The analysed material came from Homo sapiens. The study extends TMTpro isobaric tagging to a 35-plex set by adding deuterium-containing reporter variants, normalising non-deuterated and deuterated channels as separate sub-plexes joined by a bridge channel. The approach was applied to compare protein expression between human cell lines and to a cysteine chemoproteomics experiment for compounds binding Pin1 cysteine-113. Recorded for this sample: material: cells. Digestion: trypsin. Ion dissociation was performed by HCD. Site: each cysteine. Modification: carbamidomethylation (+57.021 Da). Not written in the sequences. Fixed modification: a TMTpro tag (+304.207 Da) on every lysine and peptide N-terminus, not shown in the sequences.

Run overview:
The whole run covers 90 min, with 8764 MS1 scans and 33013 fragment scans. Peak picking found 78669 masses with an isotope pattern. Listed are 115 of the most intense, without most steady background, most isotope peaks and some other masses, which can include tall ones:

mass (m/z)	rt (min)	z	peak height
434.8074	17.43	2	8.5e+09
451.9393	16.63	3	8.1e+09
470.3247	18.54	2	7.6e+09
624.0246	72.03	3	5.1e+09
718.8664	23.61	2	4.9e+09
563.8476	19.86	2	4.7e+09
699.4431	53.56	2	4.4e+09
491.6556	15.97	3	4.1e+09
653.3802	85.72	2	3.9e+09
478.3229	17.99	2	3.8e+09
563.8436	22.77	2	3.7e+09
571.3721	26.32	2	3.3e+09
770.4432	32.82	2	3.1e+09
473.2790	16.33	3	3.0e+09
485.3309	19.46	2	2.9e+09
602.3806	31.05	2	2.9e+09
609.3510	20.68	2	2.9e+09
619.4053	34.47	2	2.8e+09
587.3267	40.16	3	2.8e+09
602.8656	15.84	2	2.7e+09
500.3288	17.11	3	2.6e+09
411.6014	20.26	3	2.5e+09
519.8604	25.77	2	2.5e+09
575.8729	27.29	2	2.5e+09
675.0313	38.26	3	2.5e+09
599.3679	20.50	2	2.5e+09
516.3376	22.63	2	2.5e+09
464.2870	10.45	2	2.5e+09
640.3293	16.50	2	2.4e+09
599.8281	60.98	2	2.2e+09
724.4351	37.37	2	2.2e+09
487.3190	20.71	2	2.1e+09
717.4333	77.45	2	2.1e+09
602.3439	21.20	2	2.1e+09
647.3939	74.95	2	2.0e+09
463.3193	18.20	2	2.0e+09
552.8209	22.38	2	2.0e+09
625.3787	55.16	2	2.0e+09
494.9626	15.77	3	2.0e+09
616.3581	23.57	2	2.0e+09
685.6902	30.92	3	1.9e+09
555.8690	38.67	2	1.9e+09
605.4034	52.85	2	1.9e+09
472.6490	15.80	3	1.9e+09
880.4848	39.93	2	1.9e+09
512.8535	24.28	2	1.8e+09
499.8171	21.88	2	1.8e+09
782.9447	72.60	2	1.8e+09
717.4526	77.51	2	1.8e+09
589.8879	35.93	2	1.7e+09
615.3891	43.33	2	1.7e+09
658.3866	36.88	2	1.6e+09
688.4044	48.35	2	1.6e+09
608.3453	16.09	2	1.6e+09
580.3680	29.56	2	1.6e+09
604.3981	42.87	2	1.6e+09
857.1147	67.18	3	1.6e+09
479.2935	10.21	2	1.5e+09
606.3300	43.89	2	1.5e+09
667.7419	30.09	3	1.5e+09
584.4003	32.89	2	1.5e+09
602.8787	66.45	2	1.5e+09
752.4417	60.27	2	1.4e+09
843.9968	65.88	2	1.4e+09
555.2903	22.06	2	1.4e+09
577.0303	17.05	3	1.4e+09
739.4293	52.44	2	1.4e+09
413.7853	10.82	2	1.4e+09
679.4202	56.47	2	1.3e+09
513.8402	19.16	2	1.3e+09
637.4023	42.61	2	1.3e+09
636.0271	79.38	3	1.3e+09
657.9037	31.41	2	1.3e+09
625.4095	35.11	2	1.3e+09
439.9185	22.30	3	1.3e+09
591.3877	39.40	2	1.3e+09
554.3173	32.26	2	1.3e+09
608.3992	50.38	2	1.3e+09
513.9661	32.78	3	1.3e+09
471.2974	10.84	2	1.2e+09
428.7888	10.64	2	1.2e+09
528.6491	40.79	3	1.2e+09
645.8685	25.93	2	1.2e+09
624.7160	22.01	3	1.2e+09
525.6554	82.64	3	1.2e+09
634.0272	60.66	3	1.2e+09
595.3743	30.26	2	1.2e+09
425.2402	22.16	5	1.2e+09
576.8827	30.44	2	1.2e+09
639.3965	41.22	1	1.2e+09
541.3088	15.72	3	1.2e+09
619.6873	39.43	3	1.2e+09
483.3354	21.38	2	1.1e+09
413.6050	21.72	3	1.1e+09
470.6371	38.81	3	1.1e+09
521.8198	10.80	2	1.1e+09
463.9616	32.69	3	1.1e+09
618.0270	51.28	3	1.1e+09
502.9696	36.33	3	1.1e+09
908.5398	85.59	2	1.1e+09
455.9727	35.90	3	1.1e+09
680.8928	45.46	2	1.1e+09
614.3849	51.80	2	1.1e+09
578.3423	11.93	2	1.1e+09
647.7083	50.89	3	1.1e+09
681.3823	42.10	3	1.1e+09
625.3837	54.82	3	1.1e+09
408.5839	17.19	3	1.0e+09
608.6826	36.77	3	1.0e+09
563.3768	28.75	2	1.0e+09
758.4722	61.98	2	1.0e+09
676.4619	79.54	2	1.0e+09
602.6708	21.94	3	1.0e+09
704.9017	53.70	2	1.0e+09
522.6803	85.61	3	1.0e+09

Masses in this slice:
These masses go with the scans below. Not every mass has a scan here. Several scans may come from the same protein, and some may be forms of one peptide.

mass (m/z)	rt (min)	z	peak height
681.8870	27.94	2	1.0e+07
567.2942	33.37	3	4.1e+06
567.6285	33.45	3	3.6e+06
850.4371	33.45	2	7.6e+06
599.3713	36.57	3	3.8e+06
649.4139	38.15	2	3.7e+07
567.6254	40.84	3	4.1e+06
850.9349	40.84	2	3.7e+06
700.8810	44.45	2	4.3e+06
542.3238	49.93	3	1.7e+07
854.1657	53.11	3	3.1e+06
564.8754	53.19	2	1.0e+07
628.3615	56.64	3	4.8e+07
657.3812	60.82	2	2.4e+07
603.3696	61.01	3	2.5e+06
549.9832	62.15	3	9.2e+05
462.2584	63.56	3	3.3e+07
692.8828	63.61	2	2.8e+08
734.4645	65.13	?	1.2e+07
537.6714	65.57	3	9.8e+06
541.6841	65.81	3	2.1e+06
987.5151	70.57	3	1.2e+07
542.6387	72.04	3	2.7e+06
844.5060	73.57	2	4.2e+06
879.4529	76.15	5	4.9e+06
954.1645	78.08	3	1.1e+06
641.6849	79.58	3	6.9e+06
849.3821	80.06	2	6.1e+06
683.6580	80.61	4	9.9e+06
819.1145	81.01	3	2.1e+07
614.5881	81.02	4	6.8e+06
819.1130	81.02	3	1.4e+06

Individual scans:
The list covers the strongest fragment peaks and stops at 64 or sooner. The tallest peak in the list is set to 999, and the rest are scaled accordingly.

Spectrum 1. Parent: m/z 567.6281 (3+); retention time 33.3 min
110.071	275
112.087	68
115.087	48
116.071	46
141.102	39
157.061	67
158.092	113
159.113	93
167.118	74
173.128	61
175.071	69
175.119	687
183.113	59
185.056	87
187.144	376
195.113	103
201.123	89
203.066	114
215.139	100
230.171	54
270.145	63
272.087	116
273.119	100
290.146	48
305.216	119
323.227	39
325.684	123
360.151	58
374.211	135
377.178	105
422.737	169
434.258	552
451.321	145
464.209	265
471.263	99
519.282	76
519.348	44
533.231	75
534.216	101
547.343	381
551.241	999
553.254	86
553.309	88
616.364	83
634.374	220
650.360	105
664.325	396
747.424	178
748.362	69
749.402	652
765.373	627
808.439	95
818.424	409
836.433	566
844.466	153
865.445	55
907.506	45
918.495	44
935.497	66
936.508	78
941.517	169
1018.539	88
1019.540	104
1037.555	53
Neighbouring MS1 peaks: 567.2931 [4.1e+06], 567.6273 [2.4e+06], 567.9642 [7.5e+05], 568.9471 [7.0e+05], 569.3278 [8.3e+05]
Peptide call: ELSDSVTLSSSDR picked at isotope +1
Match confidence: 0.99
Competing matches: none in contention
From: Nuclear pore complex protein Nup155 (NUP155, O75694)
Identified fragments: y1 at 175.119; y2 at 290.146; y3 at 377.178; y4 at 464.209; y5 at 551.241; y6 at 664.325; y7 at 765.373; b1 at 434.258; b2 at 547.343; b3 at 634.374; b4 at 749.402; b5 at 836.433; b6 at 935.497; y1-17 at 158.092; y2-17 at 273.119; y3-17 at 360.151; y5-18 at 533.231; y5-17 at 534.216; b3-18 at 616.364; b5-18 at 818.424; b7-18 at 1018.539; a2 at 519.348; a5 at 808.439; a6 at 907.506; internal SS-18 at 157.061; internal LS-28 at 173.128; internal SS at 175.071; internal LS-18 at 183.113; internal SD-18 at 185.056; internal TL-28 at 187.144; internal LS at 201.123; internal SD at 203.066; internal TL at 215.139; Imm-R-17 at 112.087; tag ion at 305.216; b6 isotope at 936.508; b7-18 isotope at 1019.540

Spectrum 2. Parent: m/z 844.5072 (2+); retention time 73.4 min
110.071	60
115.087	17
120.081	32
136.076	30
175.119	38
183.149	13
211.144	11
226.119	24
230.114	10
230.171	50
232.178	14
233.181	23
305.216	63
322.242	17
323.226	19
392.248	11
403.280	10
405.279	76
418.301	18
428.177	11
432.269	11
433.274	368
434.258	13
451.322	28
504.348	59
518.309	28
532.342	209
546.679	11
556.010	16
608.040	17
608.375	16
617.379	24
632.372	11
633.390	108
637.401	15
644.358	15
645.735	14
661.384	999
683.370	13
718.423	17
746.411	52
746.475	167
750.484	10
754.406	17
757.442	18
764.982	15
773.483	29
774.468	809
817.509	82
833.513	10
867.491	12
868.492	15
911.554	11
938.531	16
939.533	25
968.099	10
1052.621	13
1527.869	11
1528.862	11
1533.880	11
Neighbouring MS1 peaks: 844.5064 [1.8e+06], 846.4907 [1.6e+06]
Peptide call: SYQALALWK
Match confidence: 0.90
Competing matches: none in contention
From: Nuclear pore complex protein Nup155 (NUP155, O75694)
Identified fragments: y1 at 451.322; y2 at 637.401; y3 at 750.484; b1 at 392.248; b3 at 683.370; b4 at 754.406; b5 at 867.491; b6 at 938.531; Imm-Y at 136.076; tag ion at 305.216

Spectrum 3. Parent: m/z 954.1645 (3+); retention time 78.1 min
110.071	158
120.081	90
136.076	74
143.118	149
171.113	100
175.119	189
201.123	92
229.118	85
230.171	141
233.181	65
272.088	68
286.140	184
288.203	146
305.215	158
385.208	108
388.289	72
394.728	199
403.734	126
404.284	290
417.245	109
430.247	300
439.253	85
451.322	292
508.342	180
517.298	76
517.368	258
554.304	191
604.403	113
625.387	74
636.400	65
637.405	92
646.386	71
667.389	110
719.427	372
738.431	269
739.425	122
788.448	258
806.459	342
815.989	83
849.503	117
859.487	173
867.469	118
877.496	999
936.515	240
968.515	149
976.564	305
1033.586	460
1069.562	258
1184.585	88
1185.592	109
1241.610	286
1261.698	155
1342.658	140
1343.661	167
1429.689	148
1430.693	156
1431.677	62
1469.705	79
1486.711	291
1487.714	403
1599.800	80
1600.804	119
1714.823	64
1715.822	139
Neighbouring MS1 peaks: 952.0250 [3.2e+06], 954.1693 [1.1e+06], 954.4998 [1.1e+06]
Peptide call: VLSDSAVGIDLGSTGDTTEALHELR
Match confidence: 0.99
Competing matches: none in contention
From: Coiled-coil domain-containing protein R3HCC1L (R3HCC1L, Q7Z5L2)
Identified fragments: y1 at 175.119; y2 at 288.203; y3 at 417.245; y4 at 554.304; y5 at 667.389; y6 at 738.431; y7 at 867.469; y8 at 968.515; y9 at 1069.562; y10 at 1184.585; y11 at 1241.610; y12 at 1342.658; y13 at 1429.689; y14 at 1486.711; y15 at 1599.800; y16 at 1714.823; b1 at 404.284; b2 at 517.368; b3 at 604.403; b4 at 719.427; b5 at 806.459; b6 at 877.496; b7 at 976.564; b8 at 1033.586; b10 at 1261.698; b5-18 at 788.448; b6-18 at 859.487; a6 at 849.503; internal AV-28 at 143.118; internal AV at 171.113; internal LS at 201.123; internal ID at 229.118; internal GID at 286.140; internal VGID at 385.208; Imm-H at 110.071; tag ion at 305.215; y10 isotope at 1185.592; y12 isotope at 1343.661; y13 isotope at 1430.693; y14 isotope at 1487.714; y15 isotope at 1600.804

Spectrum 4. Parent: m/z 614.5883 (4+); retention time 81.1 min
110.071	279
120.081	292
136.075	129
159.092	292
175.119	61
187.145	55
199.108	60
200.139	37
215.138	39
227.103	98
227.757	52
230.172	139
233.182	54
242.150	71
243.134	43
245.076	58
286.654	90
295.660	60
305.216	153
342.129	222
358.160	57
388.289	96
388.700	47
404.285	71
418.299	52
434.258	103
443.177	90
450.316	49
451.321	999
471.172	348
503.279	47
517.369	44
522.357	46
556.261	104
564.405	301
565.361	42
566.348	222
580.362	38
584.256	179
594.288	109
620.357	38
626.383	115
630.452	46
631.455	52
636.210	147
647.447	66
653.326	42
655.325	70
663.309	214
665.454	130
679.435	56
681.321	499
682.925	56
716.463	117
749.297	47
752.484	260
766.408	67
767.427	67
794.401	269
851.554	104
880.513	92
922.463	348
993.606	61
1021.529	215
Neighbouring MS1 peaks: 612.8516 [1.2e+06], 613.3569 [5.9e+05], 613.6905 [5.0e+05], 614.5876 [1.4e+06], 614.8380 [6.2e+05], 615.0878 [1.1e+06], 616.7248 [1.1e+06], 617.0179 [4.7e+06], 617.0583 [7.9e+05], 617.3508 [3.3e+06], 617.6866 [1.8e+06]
Peptide call: ECSLQVPEDELVSTLK
Match confidence: 0.99
Competing matches: none in contention
From: Ubiquitin-like protein 4A (UBL4A, P11441)
Identified fragments: y1 at 451.321; y2 at 564.405; y3 at 665.454; y4 at 752.484; y5 at 851.554; b1 at 434.258; b2 at 594.288; b3 at 681.321; b4 at 794.401; b5 at 922.463; b6 at 1021.529; y3-18 at 647.447; b3-18 at 663.309; a3 at 653.326; a4 at 766.408; internal TL-28 at 187.145; internal PE-28 at 199.108; internal TL at 215.138; internal PE at 227.103; internal LQ at 242.150; internal EL at 243.134; internal ED at 245.076; internal PED at 342.129; internal DEL at 358.160; internal PEDE at 471.172; internal PEDEL at 584.256; tag ion at 305.216

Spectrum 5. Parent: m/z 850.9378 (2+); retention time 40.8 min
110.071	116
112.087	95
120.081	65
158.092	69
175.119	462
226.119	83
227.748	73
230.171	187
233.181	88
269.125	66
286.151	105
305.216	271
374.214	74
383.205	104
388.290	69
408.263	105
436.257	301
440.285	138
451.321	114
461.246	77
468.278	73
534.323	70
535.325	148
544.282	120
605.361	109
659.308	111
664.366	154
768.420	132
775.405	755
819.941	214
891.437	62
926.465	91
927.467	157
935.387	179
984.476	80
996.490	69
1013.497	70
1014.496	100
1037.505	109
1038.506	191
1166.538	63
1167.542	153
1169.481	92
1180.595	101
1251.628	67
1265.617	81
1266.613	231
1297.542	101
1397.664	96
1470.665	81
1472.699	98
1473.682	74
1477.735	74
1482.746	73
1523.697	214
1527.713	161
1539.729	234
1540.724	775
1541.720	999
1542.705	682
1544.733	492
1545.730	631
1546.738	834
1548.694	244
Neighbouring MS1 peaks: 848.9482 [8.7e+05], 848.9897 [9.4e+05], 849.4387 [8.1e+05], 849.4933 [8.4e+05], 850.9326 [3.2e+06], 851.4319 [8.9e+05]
Peptide call: MVEFDSVQSAQR
Match confidence: 0.99
Competing matches: none in contention
From: Heterogeneous nuclear ribonucleoprotein L (HNRNPL, P14866)
Identified fragments: y1 at 175.119; y3 at 374.214; y4 at 461.246; y7 at 775.405; y9 at 1037.505; y10 at 1166.538; y11 at 1265.617; b1 at 436.257; b2 at 535.325; b3 at 664.366; b5 at 926.465; b6 at 1013.497; y1-17 at 158.092; y2-17 at 286.151; a1 at 408.263; Imm-R-17 at 112.087; Imm-F at 120.081; tag ion at 305.216

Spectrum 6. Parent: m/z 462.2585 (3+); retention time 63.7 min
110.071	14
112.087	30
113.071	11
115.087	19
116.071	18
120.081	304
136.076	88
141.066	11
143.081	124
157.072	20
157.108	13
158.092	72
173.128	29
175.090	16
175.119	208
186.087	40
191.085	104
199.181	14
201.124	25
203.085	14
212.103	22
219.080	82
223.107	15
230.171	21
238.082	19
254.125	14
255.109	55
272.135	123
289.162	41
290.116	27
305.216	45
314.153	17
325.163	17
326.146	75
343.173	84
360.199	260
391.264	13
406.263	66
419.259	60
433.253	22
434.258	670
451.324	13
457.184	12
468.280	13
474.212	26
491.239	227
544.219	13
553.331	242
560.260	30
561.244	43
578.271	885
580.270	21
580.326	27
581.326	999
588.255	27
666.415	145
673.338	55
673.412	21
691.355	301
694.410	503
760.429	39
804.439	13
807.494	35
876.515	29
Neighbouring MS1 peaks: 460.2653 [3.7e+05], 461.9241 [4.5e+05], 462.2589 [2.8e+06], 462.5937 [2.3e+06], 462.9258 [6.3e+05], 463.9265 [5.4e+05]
Peptide call: EFLLSMANR
Match confidence: 0.99
Competing matches: none in contention
From: Peptidyl-prolyl cis-trans isomerase G (PPIG, Q13427)
Identified fragments: y1 at 175.119; y2 at 289.162; y3 at 360.199; y4 at 491.239; y5 at 578.271; y6 at 691.355; y7 at 804.439; b1 at 434.258; b2 at 581.326; b3 at 694.410; b4 at 807.494; y1-18 at 157.108; y1-17 at 158.092; y2-17 at 272.135; y3-17 at 343.173; y4-17 at 474.212; y5-18 at 560.260; y5-17 at 561.244; b5-18 at 876.515; a1 at 406.263; a2 at 553.331; a3 at 666.415; internal LS-28 at 173.128; internal MA-28 at 175.090; internal AN at 186.087; internal SM-28 at 191.085; internal LS at 201.124; internal MA at 203.085; internal SM at 219.080; internal SMA at 290.116; Imm-R-17 at 112.087; Imm-F at 120.081; tag ion at 305.216

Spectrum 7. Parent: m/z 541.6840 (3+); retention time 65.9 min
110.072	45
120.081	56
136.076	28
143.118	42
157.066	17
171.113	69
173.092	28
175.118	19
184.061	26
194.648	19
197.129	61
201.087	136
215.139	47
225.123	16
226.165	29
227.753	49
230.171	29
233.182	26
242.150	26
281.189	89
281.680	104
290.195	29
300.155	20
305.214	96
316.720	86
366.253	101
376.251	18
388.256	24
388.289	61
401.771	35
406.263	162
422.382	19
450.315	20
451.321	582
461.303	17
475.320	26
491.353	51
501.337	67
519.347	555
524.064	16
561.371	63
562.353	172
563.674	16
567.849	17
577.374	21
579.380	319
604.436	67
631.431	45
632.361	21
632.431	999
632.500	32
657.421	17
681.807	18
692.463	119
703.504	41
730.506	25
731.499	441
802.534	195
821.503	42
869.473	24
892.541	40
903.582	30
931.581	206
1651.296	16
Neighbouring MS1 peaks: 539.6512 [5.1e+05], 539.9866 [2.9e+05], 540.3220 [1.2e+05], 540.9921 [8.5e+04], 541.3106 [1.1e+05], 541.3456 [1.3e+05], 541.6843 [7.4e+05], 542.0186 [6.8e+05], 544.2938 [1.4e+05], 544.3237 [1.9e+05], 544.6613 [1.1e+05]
Peptide call: TIIVAELQK
Match confidence: 0.99
Competing matches: none in contention
From: Nuclear pore complex protein Nup155 (NUP155, O75694)
Identified fragments: y1 at 451.321; y1^2 at 226.165; y2 at 579.380; y2^2 at 290.195; y3 at 692.463; y4 at 821.503; y5 at 892.541; b1 at 406.263; b2 at 519.347; b3 at 632.431; b4 at 731.499; b5 at 802.534; b6 at 931.581; y2-18 at 561.371; y2-17 at 562.353; y2-17^2 at 281.680; b2-18 at 501.337; a2 at 491.353; a3 at 604.436; a4 at 703.504; a6 at 903.582; internal VA-28 at 143.118; internal VA at 171.113; internal AE-28 at 173.092; internal AE at 201.087; internal LQ at 242.150; internal VAE at 300.155; tag ion at 305.214

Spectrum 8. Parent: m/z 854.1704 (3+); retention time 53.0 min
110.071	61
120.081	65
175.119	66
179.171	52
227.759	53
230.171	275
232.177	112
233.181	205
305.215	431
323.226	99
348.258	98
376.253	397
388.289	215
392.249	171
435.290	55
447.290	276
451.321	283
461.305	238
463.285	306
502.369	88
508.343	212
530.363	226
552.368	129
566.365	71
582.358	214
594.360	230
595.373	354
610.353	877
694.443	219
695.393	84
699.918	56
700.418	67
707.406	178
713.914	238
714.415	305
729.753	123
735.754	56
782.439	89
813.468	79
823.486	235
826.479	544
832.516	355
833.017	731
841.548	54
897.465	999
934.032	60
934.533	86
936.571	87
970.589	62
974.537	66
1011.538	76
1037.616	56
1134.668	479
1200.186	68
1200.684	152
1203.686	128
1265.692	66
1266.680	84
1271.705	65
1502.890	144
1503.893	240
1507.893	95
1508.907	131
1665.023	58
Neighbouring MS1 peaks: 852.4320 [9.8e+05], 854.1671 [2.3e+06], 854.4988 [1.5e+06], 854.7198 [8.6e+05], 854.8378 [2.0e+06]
Peptide call: AAFTSDPKPTIEVSGK
Match confidence: 0.99
Competing matches: none in contention
From: Glutathione reductase, mitochondrial (GSR, P00390)
Identified fragments: y1 at 451.321; y2 at 508.343; y3 at 595.373; y4 at 694.443; y5 at 823.486; y6 at 936.571; y7 at 1037.616; y8 at 1134.668; y10^2 at 832.516; b1 at 376.253; b2 at 447.290; b3 at 594.360; b5 at 782.439; b6 at 897.465; b8^2 at 713.914; b12^2 at 934.032; a1 at 348.258; a3 at 566.365; internal PKPTI at 841.548; internal PKPTIE at 970.589; Imm-F at 120.081; tag ion at 305.215; b8^2 isotope at 714.415; b12^2 isotope at 934.533

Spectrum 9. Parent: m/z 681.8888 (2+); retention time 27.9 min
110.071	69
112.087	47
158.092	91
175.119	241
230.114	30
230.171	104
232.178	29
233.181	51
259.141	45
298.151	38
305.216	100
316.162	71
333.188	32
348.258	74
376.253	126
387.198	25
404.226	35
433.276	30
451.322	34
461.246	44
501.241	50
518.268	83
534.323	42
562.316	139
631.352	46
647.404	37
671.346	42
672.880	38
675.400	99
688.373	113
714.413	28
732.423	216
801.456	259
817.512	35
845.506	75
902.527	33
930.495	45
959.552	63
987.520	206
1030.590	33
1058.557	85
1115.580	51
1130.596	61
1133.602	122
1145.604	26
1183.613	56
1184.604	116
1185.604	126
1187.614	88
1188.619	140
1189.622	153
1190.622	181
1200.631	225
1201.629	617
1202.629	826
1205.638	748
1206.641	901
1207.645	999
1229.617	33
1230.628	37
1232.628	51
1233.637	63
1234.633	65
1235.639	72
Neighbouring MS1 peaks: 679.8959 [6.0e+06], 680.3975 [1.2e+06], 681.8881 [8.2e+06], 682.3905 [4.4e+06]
Peptide call: AGELGLGGAGTR
Match confidence: 0.99
Competing matches: none in contention
From: Nuclear protein AMMECR1 (AMMECR1, Q9Y4X0)
Identified fragments: y1 at 175.119; y3 at 333.188; y4 at 404.226; y5 at 461.246; y6 at 518.268; y7 at 631.352; y8 at 688.373; y9 at 801.456; y10 at 930.495; y11 at 987.520; b1 at 376.253; b2 at 433.276; b3 at 562.316; b4 at 675.400; b5 at 732.423; b6 at 845.506; b7 at 902.527; b8 at 959.552; b9 at 1030.590; y1-17 at 158.092; y2-17 at 259.141; y3-17 at 316.162; y4-17 at 387.198; y6-17 at 501.241; y8-17 at 671.346; b5-18 at 714.413; a1 at 348.258; a3 at 534.323; a4 at 647.404; a6 at 817.512; p-18^2 at 672.880; internal AGT at 230.114; Imm-R-17 at 112.087; tag ion at 305.216

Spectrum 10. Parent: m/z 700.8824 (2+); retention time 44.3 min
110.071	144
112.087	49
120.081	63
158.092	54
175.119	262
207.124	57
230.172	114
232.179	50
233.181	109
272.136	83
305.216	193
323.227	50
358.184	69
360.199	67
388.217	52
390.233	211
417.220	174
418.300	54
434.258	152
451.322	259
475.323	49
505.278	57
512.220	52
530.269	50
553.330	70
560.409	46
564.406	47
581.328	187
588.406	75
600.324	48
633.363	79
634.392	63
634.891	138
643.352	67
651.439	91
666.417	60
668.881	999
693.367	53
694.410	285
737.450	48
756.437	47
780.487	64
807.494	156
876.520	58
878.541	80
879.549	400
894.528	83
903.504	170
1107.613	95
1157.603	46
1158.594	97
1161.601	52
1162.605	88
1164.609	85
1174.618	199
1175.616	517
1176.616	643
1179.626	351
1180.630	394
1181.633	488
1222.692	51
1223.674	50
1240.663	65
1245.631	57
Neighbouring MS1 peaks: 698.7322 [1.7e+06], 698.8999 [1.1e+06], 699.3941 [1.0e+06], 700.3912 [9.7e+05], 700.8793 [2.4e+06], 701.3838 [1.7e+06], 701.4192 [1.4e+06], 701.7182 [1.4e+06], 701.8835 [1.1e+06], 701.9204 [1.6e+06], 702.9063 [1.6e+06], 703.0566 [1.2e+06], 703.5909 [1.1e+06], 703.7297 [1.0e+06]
Relative to scan 6, the neutral mass is about 16.00 Da heavier. Recurring here: that scan's b1, b2, b3, b4, y1 and y3.
Peptide call: EFLLSM(ox)ANR
Match confidence: 0.99
Competing matches: none in contention
From: Peptidyl-prolyl cis-trans isomerase G (PPIG, Q13427)
Identified fragments: y1 at 175.119; y3 at 360.199; b1 at 434.258; b2 at 581.328; b3 at 694.410; b4 at 807.494; b5 at 894.528; y1-17 at 158.092; y2-17 at 272.136; y5-64 at 530.269; y6-64 at 643.352; y7-64 at 756.437; y8-64 at 903.504; b5-18 at 876.520; a2 at 553.330; a3 at 666.417; p-64^2 at 668.881; Imm-R-17 at 112.087; Imm-F at 120.081; tag ion at 305.216

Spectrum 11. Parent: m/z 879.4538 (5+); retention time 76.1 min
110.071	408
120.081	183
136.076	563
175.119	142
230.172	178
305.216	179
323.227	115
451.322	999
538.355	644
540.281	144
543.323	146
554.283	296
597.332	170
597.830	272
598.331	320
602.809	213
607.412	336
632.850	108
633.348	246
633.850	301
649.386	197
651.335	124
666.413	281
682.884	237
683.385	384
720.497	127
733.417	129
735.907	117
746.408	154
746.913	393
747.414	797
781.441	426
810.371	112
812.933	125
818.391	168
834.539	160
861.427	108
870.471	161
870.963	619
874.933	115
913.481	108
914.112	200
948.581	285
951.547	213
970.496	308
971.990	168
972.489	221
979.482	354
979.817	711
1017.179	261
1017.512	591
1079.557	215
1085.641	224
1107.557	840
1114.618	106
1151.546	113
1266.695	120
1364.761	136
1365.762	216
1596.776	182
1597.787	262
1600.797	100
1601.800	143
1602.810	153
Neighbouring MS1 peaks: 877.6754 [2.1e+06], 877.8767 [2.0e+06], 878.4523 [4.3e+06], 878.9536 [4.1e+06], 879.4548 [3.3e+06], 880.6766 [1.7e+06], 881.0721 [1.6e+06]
Peptide call: YGPQYGHPPPPPPPPEYGPHADSPVLMVYGLDQSK
Match confidence: 0.90
Competing matches: none in contention
From: Heterogeneous nuclear ribonucleoprotein L (HNRNPL, P14866)
Identified fragments: y1 at 451.322; y2 at 538.355; y3 at 666.413; y4 at 781.441; y6 at 951.547; y7 at 1114.618; b5 at 913.481; b6 at 970.496; b7 at 1107.557; b7^2 at 554.283; b8^2 at 602.809; b9^2 at 651.335; b23^3 at 914.112; b25^3 at 979.482; b26^3 at 1017.179; y3-17 at 649.386; y8-18^2 at 598.331; a7 at 1079.557; Imm-H at 110.071; Imm-Y at 136.076; tag ion at 305.216; b25^3 isotope at 979.817; b26^3 isotope at 1017.512

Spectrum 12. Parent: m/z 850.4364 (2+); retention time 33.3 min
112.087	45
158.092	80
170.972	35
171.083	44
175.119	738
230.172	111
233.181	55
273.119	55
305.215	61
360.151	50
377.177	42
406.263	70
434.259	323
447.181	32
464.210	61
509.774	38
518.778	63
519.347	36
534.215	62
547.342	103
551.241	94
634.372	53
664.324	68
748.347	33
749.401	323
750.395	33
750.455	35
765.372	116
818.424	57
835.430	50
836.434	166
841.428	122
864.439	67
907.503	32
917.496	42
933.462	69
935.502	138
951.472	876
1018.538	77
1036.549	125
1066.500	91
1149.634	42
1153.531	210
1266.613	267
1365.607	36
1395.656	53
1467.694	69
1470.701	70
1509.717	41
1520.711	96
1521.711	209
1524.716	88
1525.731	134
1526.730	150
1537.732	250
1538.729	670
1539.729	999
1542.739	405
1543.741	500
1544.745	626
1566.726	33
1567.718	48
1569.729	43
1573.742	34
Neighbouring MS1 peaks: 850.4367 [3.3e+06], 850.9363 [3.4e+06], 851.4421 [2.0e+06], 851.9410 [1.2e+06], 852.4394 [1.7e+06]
Peptide call: ELSDSVTLSSSDR
Match confidence: 0.99
Competing matches: none in contention
From: Nuclear pore complex protein Nup155 (NUP155, O75694)
Identified fragments: y1 at 175.119; y3 at 377.177; y4 at 464.210; y5 at 551.241; y6 at 664.324; y7 at 765.372; y8 at 864.439; y9 at 951.472; y10 at 1066.500; y11 at 1153.531; y12 at 1266.613; b1 at 434.259; b2 at 547.342; b3 at 634.372; b4 at 749.401; b5 at 836.434; b6 at 935.502; b7 at 1036.549; b8 at 1149.634; y1-17 at 158.092; y2-17 at 273.119; y3-17 at 360.151; y4-17 at 447.181; y5-17 at 534.215; y7-17 at 748.347; y9-18 at 933.462; b5-18 at 818.424; b6-18 at 917.496; b7-18 at 1018.538; a1 at 406.263; a2 at 519.347; a6 at 907.503; p-18^2 at 841.428; Imm-R-17 at 112.087; tag ion at 305.215

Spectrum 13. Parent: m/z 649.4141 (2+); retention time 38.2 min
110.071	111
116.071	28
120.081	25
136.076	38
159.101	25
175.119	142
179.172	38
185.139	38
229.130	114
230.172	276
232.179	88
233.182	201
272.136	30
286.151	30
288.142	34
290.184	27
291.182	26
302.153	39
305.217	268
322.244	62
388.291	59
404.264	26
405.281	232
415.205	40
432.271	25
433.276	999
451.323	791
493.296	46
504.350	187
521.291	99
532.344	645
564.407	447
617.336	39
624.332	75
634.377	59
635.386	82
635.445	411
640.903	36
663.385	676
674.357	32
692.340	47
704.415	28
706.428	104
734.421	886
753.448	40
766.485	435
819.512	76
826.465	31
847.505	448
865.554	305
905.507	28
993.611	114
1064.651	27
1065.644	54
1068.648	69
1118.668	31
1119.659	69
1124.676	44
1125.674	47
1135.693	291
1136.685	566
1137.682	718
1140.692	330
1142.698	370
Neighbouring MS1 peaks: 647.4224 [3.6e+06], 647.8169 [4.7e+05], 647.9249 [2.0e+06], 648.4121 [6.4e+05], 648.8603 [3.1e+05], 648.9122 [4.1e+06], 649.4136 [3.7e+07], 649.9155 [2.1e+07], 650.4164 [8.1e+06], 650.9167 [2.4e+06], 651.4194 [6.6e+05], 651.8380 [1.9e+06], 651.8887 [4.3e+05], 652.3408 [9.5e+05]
Peptide call: no confident match

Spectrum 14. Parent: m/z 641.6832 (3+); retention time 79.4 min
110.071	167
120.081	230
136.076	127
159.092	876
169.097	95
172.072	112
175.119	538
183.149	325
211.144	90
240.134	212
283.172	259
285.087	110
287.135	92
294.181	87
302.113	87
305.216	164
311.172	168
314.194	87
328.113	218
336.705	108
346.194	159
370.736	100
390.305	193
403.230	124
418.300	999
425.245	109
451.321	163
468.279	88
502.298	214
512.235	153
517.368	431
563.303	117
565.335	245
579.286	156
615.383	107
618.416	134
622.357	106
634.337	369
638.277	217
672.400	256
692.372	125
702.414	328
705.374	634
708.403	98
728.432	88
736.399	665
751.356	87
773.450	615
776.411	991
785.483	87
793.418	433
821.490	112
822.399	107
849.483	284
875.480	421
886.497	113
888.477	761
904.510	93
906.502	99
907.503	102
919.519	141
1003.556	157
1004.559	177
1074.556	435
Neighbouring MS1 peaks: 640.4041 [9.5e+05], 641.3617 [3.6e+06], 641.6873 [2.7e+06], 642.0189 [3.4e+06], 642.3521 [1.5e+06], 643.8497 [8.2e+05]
Peptide call: IM(ox)GNIWDASLVVER
Match confidence: 0.99
Competing matches: none in contention
From: Nuclear pore complex protein Nup155 (NUP155, O75694)
Identified fragments: y1 at 175.119; y3 at 403.230; y4 at 502.298; y5 at 615.383; y6 at 702.414; y7 at 773.450; y8 at 888.477; y9 at 1074.556; b1 at 418.300; b2 at 565.335; b3 at 622.357; b4 at 736.399; b5 at 849.483; y2-17 at 287.135; b4-64 at 672.400; b5-64 at 785.483; a1 at 390.305; a4 at 708.403; a5 at 821.490; internal GN at 172.072; internal WD at 302.113; Imm-W at 159.092; tag ion at 305.216

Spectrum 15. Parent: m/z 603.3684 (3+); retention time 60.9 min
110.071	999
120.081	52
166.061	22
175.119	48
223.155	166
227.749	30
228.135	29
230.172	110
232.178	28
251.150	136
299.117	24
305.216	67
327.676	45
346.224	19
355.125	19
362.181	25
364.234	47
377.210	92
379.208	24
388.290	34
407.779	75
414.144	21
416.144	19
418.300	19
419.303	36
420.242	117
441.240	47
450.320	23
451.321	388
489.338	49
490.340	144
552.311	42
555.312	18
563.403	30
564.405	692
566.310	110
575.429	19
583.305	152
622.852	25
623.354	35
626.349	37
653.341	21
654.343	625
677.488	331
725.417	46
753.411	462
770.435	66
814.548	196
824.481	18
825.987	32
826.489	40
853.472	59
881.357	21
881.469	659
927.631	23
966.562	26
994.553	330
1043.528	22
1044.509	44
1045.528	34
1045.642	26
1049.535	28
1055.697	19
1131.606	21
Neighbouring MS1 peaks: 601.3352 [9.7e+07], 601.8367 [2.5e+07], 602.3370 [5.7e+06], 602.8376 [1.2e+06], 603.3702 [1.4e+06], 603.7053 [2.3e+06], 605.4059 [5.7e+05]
Peptide call: DYAVQIHILK
Match confidence: 0.99
Competing matches: none in contention
From: Netrin-1 (NTN1, O95631)
Identified fragments: y1 at 451.321; y2 at 564.405; y3 at 677.488; y4 at 814.548; y4^2 at 407.779; y5 at 927.631; y6 at 1055.697; b1 at 420.242; b2 at 583.305; b3 at 654.343; b4 at 753.411; b5 at 881.469; b6 at 994.553; b7 at 1131.606; b7^2 at 566.310; b8^2 at 622.852; a2 at 555.312; a3 at 626.349; a4 at 725.417; a5 at 853.472; a6 at 966.562; internal IH-28 at 223.155; internal VQ at 228.135; internal IH at 251.150; internal IHI at 364.234; internal QIH at 379.208; Imm-H at 110.071; tag ion at 305.216; b8^2 isotope at 623.354

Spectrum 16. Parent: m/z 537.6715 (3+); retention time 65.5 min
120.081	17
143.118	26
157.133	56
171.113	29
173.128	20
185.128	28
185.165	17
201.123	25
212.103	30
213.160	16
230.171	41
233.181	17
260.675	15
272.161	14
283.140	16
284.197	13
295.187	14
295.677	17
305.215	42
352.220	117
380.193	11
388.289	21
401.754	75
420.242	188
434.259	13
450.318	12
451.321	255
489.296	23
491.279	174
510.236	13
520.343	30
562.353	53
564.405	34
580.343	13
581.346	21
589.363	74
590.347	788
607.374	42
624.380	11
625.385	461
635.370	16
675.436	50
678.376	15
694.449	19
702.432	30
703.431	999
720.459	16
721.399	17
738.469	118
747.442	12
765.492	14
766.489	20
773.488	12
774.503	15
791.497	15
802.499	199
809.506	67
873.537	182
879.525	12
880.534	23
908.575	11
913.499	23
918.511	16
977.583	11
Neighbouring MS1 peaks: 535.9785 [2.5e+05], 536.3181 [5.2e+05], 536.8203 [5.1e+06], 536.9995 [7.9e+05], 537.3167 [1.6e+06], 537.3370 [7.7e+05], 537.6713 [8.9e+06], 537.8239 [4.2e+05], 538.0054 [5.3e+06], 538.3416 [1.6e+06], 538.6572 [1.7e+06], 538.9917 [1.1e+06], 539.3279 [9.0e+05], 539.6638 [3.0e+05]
Peptide call: N(deam)AVIVALSSK
Match confidence: 0.99
Competing matches: none in contention
From: Ubiquitin-conjugating enzyme E2 K (UBE2K, P61086)
Identified fragments: y1 at 451.321; y3 at 625.385; y4 at 738.469; y5 at 809.506; y6 at 908.575; b1 at 420.242; b2 at 491.279; b3 at 590.347; b4 at 703.431; b5 at 802.499; b6 at 873.537; y2-18 at 520.343; y2-18^2 at 260.675; y3-18 at 607.374; y4-18 at 720.459; y5-18 at 791.497; a3 at 562.353; a4 at 675.436; a5 at 774.503; internal AV-28 at 143.118; internal AL-28 at 157.133; internal AV at 171.113; internal LS-28 at 173.128; internal AL at 185.128; internal VI-28 at 185.165; internal LS at 201.123; internal VI at 213.160; internal ALS at 272.161; internal AVI at 284.197; tag ion at 305.215

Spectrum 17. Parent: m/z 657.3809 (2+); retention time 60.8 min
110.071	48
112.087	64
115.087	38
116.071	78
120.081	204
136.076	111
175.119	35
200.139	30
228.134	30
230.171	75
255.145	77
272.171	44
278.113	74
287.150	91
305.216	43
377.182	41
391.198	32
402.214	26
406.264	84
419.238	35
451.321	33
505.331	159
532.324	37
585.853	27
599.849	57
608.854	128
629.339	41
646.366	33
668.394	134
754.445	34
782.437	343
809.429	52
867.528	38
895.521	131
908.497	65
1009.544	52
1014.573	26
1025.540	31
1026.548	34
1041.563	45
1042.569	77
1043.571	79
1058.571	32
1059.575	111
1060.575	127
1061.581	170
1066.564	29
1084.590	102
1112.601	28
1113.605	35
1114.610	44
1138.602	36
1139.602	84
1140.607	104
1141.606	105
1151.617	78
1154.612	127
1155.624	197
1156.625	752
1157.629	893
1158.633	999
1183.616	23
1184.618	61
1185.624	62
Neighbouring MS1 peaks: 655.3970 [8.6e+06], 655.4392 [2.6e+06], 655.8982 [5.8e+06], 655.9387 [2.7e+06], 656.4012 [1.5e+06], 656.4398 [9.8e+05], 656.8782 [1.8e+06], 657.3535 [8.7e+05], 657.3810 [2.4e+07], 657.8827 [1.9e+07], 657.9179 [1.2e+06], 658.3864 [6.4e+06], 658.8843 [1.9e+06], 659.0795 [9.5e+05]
Peptide call: TVYNIFRP
Match confidence: 0.99
Competing matches: none in contention
From: Glutathione S-transferase A4 (GSTA4, O15217)
Identified fragments: y1 at 116.071; y2 at 272.171; y3 at 419.238; y4 at 532.324; y5 at 646.366; y6 at 809.429; y7 at 908.497; b1 at 406.264; b2 at 505.331; b3 at 668.394; b4 at 782.437; b5 at 895.521; b7^2 at 599.849; y2-17 at 255.145; y3-17 at 402.214; y5-17 at 629.339; a4 at 754.445; a5 at 867.528; internal VYN at 377.182; internal YNI at 391.198; Imm-R-17 at 112.087; Imm-F at 120.081; Imm-Y at 136.076; tag ion at 305.216

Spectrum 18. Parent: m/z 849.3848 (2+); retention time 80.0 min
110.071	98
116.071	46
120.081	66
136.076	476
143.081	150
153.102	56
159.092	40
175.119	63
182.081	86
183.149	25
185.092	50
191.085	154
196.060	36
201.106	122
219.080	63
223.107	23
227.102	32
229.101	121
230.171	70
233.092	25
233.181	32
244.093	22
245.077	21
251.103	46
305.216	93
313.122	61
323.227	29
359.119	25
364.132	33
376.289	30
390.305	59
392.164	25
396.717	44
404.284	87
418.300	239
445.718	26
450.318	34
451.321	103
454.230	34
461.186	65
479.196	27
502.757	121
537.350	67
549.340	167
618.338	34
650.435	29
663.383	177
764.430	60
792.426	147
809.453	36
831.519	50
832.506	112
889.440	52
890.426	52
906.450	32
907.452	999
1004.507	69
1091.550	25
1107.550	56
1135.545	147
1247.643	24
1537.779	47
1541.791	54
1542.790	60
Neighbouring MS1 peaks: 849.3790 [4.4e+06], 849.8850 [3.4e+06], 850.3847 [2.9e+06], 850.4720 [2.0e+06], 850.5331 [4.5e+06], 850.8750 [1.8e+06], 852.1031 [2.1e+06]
Peptide call: LMNEDPMYSMY
Match confidence: 0.99
Competing matches: none in contention
From: Signal transducing adapter molecule 1 (STAM, Q92783)
Identified fragments: y1 at 182.081; y2 at 313.122; b1 at 418.300; b2 at 549.340; b3 at 663.383; b4 at 792.426; b5 at 907.452; b6 at 1004.507; b7 at 1135.545; b5-18 at 889.440; b5-17 at 890.426; a1 at 390.305; a4 at 764.430; a7 at 1107.550; internal SM-28 at 191.085; internal PM-28 at 201.106; internal SM at 219.080; internal YS-28 at 223.107; internal PM at 229.101; internal YS-18 at 233.092; internal NE at 244.093; internal ED at 245.077; internal YS at 251.103; internal NED at 359.119; internal PMY at 392.164; internal PMYS at 479.196; Imm-Y at 136.076; tag ion at 305.216

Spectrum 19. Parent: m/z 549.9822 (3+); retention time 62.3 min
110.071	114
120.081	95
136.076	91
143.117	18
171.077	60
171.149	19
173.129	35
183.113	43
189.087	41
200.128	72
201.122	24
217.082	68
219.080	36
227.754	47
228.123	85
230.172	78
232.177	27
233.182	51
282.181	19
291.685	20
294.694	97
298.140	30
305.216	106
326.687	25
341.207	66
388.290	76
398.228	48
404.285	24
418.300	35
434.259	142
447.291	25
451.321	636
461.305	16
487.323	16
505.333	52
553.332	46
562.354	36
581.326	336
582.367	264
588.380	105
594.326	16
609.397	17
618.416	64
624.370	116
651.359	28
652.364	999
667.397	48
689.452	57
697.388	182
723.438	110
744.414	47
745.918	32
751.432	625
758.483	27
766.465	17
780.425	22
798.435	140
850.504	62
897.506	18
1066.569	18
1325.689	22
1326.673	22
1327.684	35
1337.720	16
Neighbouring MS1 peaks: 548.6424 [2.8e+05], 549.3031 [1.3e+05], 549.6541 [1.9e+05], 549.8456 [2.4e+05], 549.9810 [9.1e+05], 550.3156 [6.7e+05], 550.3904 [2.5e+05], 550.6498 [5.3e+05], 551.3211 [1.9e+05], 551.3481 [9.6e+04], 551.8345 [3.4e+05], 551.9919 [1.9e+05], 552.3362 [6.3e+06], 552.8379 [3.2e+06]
Peptide call: EFAVVTDMK
Match confidence: 0.99
Competing matches: none in contention
From: Ankyrin repeat domain-containing protein 10 (ANKRD10, Q9NXR5)
Identified fragments: y1 at 451.321; y2 at 582.367; y2^2 at 291.685; y3 at 697.388; y4 at 798.435; y5 at 897.506; b1 at 434.259; b2 at 581.326; b3 at 652.364; b4 at 751.432; b5 at 850.504; b7 at 1066.569; y4-18 at 780.425; a2 at 553.332; a3 at 624.370; a4 at 723.438; internal VT-28 at 173.129; internal VT-18 at 183.113; internal TD-28 at 189.087; internal VT at 201.122; internal TD at 217.082; Imm-F at 120.081; tag ion at 305.216

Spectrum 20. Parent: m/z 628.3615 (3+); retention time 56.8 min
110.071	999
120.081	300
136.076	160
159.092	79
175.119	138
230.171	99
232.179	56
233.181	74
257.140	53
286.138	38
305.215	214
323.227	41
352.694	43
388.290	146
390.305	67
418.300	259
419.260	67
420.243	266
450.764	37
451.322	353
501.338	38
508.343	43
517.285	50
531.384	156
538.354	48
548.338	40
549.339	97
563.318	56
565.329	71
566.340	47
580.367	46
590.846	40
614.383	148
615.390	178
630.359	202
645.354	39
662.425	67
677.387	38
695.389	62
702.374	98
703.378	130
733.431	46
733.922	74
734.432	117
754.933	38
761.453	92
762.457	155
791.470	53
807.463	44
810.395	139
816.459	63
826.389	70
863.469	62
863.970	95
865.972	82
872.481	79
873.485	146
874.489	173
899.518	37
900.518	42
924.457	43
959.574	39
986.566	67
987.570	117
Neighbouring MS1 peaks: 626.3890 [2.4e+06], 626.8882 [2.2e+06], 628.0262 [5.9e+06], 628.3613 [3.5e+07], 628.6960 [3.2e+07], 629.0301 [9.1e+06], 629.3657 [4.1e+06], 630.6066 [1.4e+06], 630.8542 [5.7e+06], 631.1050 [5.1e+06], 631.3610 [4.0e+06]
Peptide call: DPQGLGLHFYK
Match confidence: 0.95
Competing matches: none in contention
From: Nuclear pore complex protein Nup155 (NUP155, O75694)
Identified fragments: y1 at 451.322; y2 at 614.383; y3 at 761.453; b1 at 420.243; b3 at 645.354; b4 at 702.374; b6 at 872.481; Imm-H at 110.071; Imm-F at 120.081; Imm-Y at 136.076; tag ion at 305.215

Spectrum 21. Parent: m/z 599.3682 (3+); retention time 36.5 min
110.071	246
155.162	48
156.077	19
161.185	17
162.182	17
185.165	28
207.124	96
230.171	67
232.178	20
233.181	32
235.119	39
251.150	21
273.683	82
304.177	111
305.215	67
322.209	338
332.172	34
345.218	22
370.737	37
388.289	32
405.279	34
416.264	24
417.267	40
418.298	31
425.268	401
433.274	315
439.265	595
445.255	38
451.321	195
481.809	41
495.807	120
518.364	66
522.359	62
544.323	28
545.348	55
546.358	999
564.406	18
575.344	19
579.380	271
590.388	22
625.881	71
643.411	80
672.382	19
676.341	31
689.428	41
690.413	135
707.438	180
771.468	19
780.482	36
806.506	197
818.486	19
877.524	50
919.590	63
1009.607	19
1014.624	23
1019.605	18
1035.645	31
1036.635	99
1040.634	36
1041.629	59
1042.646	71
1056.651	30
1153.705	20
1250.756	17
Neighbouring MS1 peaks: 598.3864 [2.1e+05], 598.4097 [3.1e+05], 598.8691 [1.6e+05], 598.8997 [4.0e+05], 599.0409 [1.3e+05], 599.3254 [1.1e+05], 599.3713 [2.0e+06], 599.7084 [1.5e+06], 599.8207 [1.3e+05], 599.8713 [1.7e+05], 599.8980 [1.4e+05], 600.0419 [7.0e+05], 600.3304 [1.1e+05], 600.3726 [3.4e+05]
Peptide call: QLPPHLVQGAK
Match confidence: 0.90
Competing matches: none in contention
From: Lysine-specific demethylase PHF2 (PHF2, O75151)
Identified fragments: y1 at 451.321; y2 at 522.359; y3 at 579.380; y4 at 707.438; y5 at 806.506; y6 at 919.590; y7 at 1056.651; y8 at 1153.705; y9 at 1250.756; y9^2 at 625.881; b1 at 433.274; b2 at 546.358; b3 at 643.411; b5 at 877.524; b5^2 at 439.265; b6^2 at 495.807; y4-18 at 689.428; y4-17 at 690.413; a1 at 405.279; a2 at 518.364; internal PH-28 at 207.124; internal PH at 235.119; internal HL at 251.150; internal PPH at 332.172; internal LPPH at 445.255; internal PPHLV at 544.323; internal PPHLVQ at 672.382; Imm-H at 110.071; tag ion at 305.215

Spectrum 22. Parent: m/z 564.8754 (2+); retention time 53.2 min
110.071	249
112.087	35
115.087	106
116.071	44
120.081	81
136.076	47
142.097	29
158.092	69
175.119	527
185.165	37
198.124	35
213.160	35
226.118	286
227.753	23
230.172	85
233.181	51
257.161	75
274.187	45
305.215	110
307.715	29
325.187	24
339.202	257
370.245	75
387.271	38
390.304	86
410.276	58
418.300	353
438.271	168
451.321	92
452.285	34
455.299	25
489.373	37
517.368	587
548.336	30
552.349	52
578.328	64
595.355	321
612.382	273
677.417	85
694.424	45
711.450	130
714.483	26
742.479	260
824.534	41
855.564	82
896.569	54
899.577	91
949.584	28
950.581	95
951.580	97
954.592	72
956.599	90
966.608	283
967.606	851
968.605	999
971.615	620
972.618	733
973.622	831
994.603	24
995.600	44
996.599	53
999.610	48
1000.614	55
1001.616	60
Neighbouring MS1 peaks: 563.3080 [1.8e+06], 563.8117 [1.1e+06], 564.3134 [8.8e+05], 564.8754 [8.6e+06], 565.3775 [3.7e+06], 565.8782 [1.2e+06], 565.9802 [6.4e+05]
Peptide call: LVPQLVR
Match confidence: 0.95
Competing matches: none in contention
From: AP-1 complex subunit gamma-1 (AP1G1, O43747)
Identified fragments: y1 at 175.119; y2 at 274.187; y3 at 387.271; y5 at 612.382; y6 at 711.450; b1 at 418.300; b2 at 517.368; b4 at 742.479; b5 at 855.564; y1-17 at 158.092; y2-17 at 257.161; y3-17 at 370.245; y5-17 at 595.355; y6-17 at 694.424; a1 at 390.304; a2 at 489.373; a4 at 714.483; internal VPQ at 325.187; internal PQL at 339.202; internal VPQL at 438.271; Imm-R-17 at 112.087; tag ion at 305.215

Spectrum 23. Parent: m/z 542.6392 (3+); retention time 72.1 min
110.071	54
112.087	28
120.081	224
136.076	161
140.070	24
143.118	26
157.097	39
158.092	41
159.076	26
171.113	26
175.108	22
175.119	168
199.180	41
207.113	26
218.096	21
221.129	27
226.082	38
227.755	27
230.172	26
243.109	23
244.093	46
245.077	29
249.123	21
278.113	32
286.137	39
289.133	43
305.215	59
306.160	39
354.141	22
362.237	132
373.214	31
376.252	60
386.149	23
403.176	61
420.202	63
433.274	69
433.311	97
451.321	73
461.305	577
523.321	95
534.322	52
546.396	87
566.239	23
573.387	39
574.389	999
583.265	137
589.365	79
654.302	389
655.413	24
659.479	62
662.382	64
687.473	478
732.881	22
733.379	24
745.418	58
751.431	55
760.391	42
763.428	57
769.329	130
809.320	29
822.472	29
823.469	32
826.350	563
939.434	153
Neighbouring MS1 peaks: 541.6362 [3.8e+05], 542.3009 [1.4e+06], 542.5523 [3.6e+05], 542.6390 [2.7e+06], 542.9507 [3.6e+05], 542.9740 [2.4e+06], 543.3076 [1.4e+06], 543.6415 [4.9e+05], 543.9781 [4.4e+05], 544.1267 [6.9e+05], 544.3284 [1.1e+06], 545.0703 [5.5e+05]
Peptide call: GVLLLGDAYNMR
Match confidence: 0.99
Competing matches: none in contention
From: Squalene monooxygenase (SQLE, Q14534)
Identified fragments: y1 at 175.119; y2 at 306.160; y3 at 420.202; y4 at 583.265; y5 at 654.302; y6 at 769.329; y7 at 826.350; y8 at 939.434; b1 at 362.237; b2 at 461.305; b3 at 574.389; b4 at 687.473; y1-17 at 158.092; y2-17 at 289.133; y3-17 at 403.176; y4-17 at 566.239; y7-17 at 809.320; a2 at 433.311; a3 at 546.396; a4 at 659.479; internal LG-28 at 143.118; internal LG at 171.113; internal GDA at 244.093; internal YN at 278.113; internal LGD at 286.137; Imm-R-17 at 112.087; Imm-Y at 136.076; tag ion at 305.215

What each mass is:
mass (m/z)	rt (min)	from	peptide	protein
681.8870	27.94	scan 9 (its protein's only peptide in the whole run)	AGELGLGGAGTR	AMMECR1 (rests on one peptide)
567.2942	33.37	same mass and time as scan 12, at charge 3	ELSDSVTLSSSDR	NUP155
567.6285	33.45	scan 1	ELSDSVTLSSSDR picked at isotope +1	NUP155
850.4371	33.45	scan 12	ELSDSVTLSSSDR	NUP155
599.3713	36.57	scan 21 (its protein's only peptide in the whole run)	QLPPHLVQGAK	PHF2 (rests on one peptide)
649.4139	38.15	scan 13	no label	-
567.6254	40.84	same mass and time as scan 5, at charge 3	MVEFDSVQSAQR	HNRNPL
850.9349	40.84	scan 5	MVEFDSVQSAQR	HNRNPL
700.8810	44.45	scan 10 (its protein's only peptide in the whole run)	EFLLSM(ox)ANR	PPIG (rests on one peptide)
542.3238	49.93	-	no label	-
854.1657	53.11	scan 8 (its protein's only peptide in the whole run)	AAFTSDPKPTIEVSGK	GSR (rests on one peptide)
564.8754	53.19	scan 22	LVPQLVR	AP1G1
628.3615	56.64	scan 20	DPQGLGLHFYK	NUP155
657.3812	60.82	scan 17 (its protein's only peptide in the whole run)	TVYNIFRP	GSTA4 (rests on one peptide)
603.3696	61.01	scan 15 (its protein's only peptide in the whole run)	DYAVQIHILK	NTN1 (rests on one peptide)
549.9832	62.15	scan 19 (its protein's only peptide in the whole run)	EFAVVTDMK	ANKRD10 (rests on one peptide)
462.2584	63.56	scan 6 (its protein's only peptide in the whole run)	EFLLSMANR	PPIG (rests on one peptide)
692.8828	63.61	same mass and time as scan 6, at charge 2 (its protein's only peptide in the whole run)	EFLLSMANR	PPIG (rests on one peptide)
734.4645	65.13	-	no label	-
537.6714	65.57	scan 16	N(deam)AVIVALSSK	UBE2K
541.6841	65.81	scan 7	TIIVAELQK	NUP155
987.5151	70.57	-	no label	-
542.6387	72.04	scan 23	GVLLLGDAYNMR	SQLE
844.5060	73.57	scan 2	SYQALALWK	NUP155
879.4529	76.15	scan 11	YGPQYGHPPPPPPPPEYGPHADSPVLMVYGLDQSK	HNRNPL
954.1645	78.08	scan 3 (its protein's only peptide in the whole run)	VLSDSAVGIDLGSTGDTTEALHELR	R3HCC1L (rests on one peptide)
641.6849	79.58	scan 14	IM(ox)GNIWDASLVVER	NUP155
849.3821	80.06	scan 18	LMNEDPMYSMY	STAM
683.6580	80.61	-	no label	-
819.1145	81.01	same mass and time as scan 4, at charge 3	ECSLQVPEDELVSTLK	UBL4A
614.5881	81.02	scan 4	ECSLQVPEDELVSTLK	UBL4A
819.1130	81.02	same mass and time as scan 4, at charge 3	ECSLQVPEDELVSTLK	UBL4A

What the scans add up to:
- Scans 1, 2, 7, 12, 14 and 20: 5 peptides of Nuclear pore complex protein Nup155 (NUP155, O75694). These scans cover residues 673-686, 788-796, 804-812, 941-951 and 1228-1240 of its 1391 residues.
- Scans 5 and 11: 2 peptides of Heterogeneous nuclear ribonucleoprotein L (HNRNPL, P14866). These scans cover residues 235-246 and 359-393 of its 589 residues.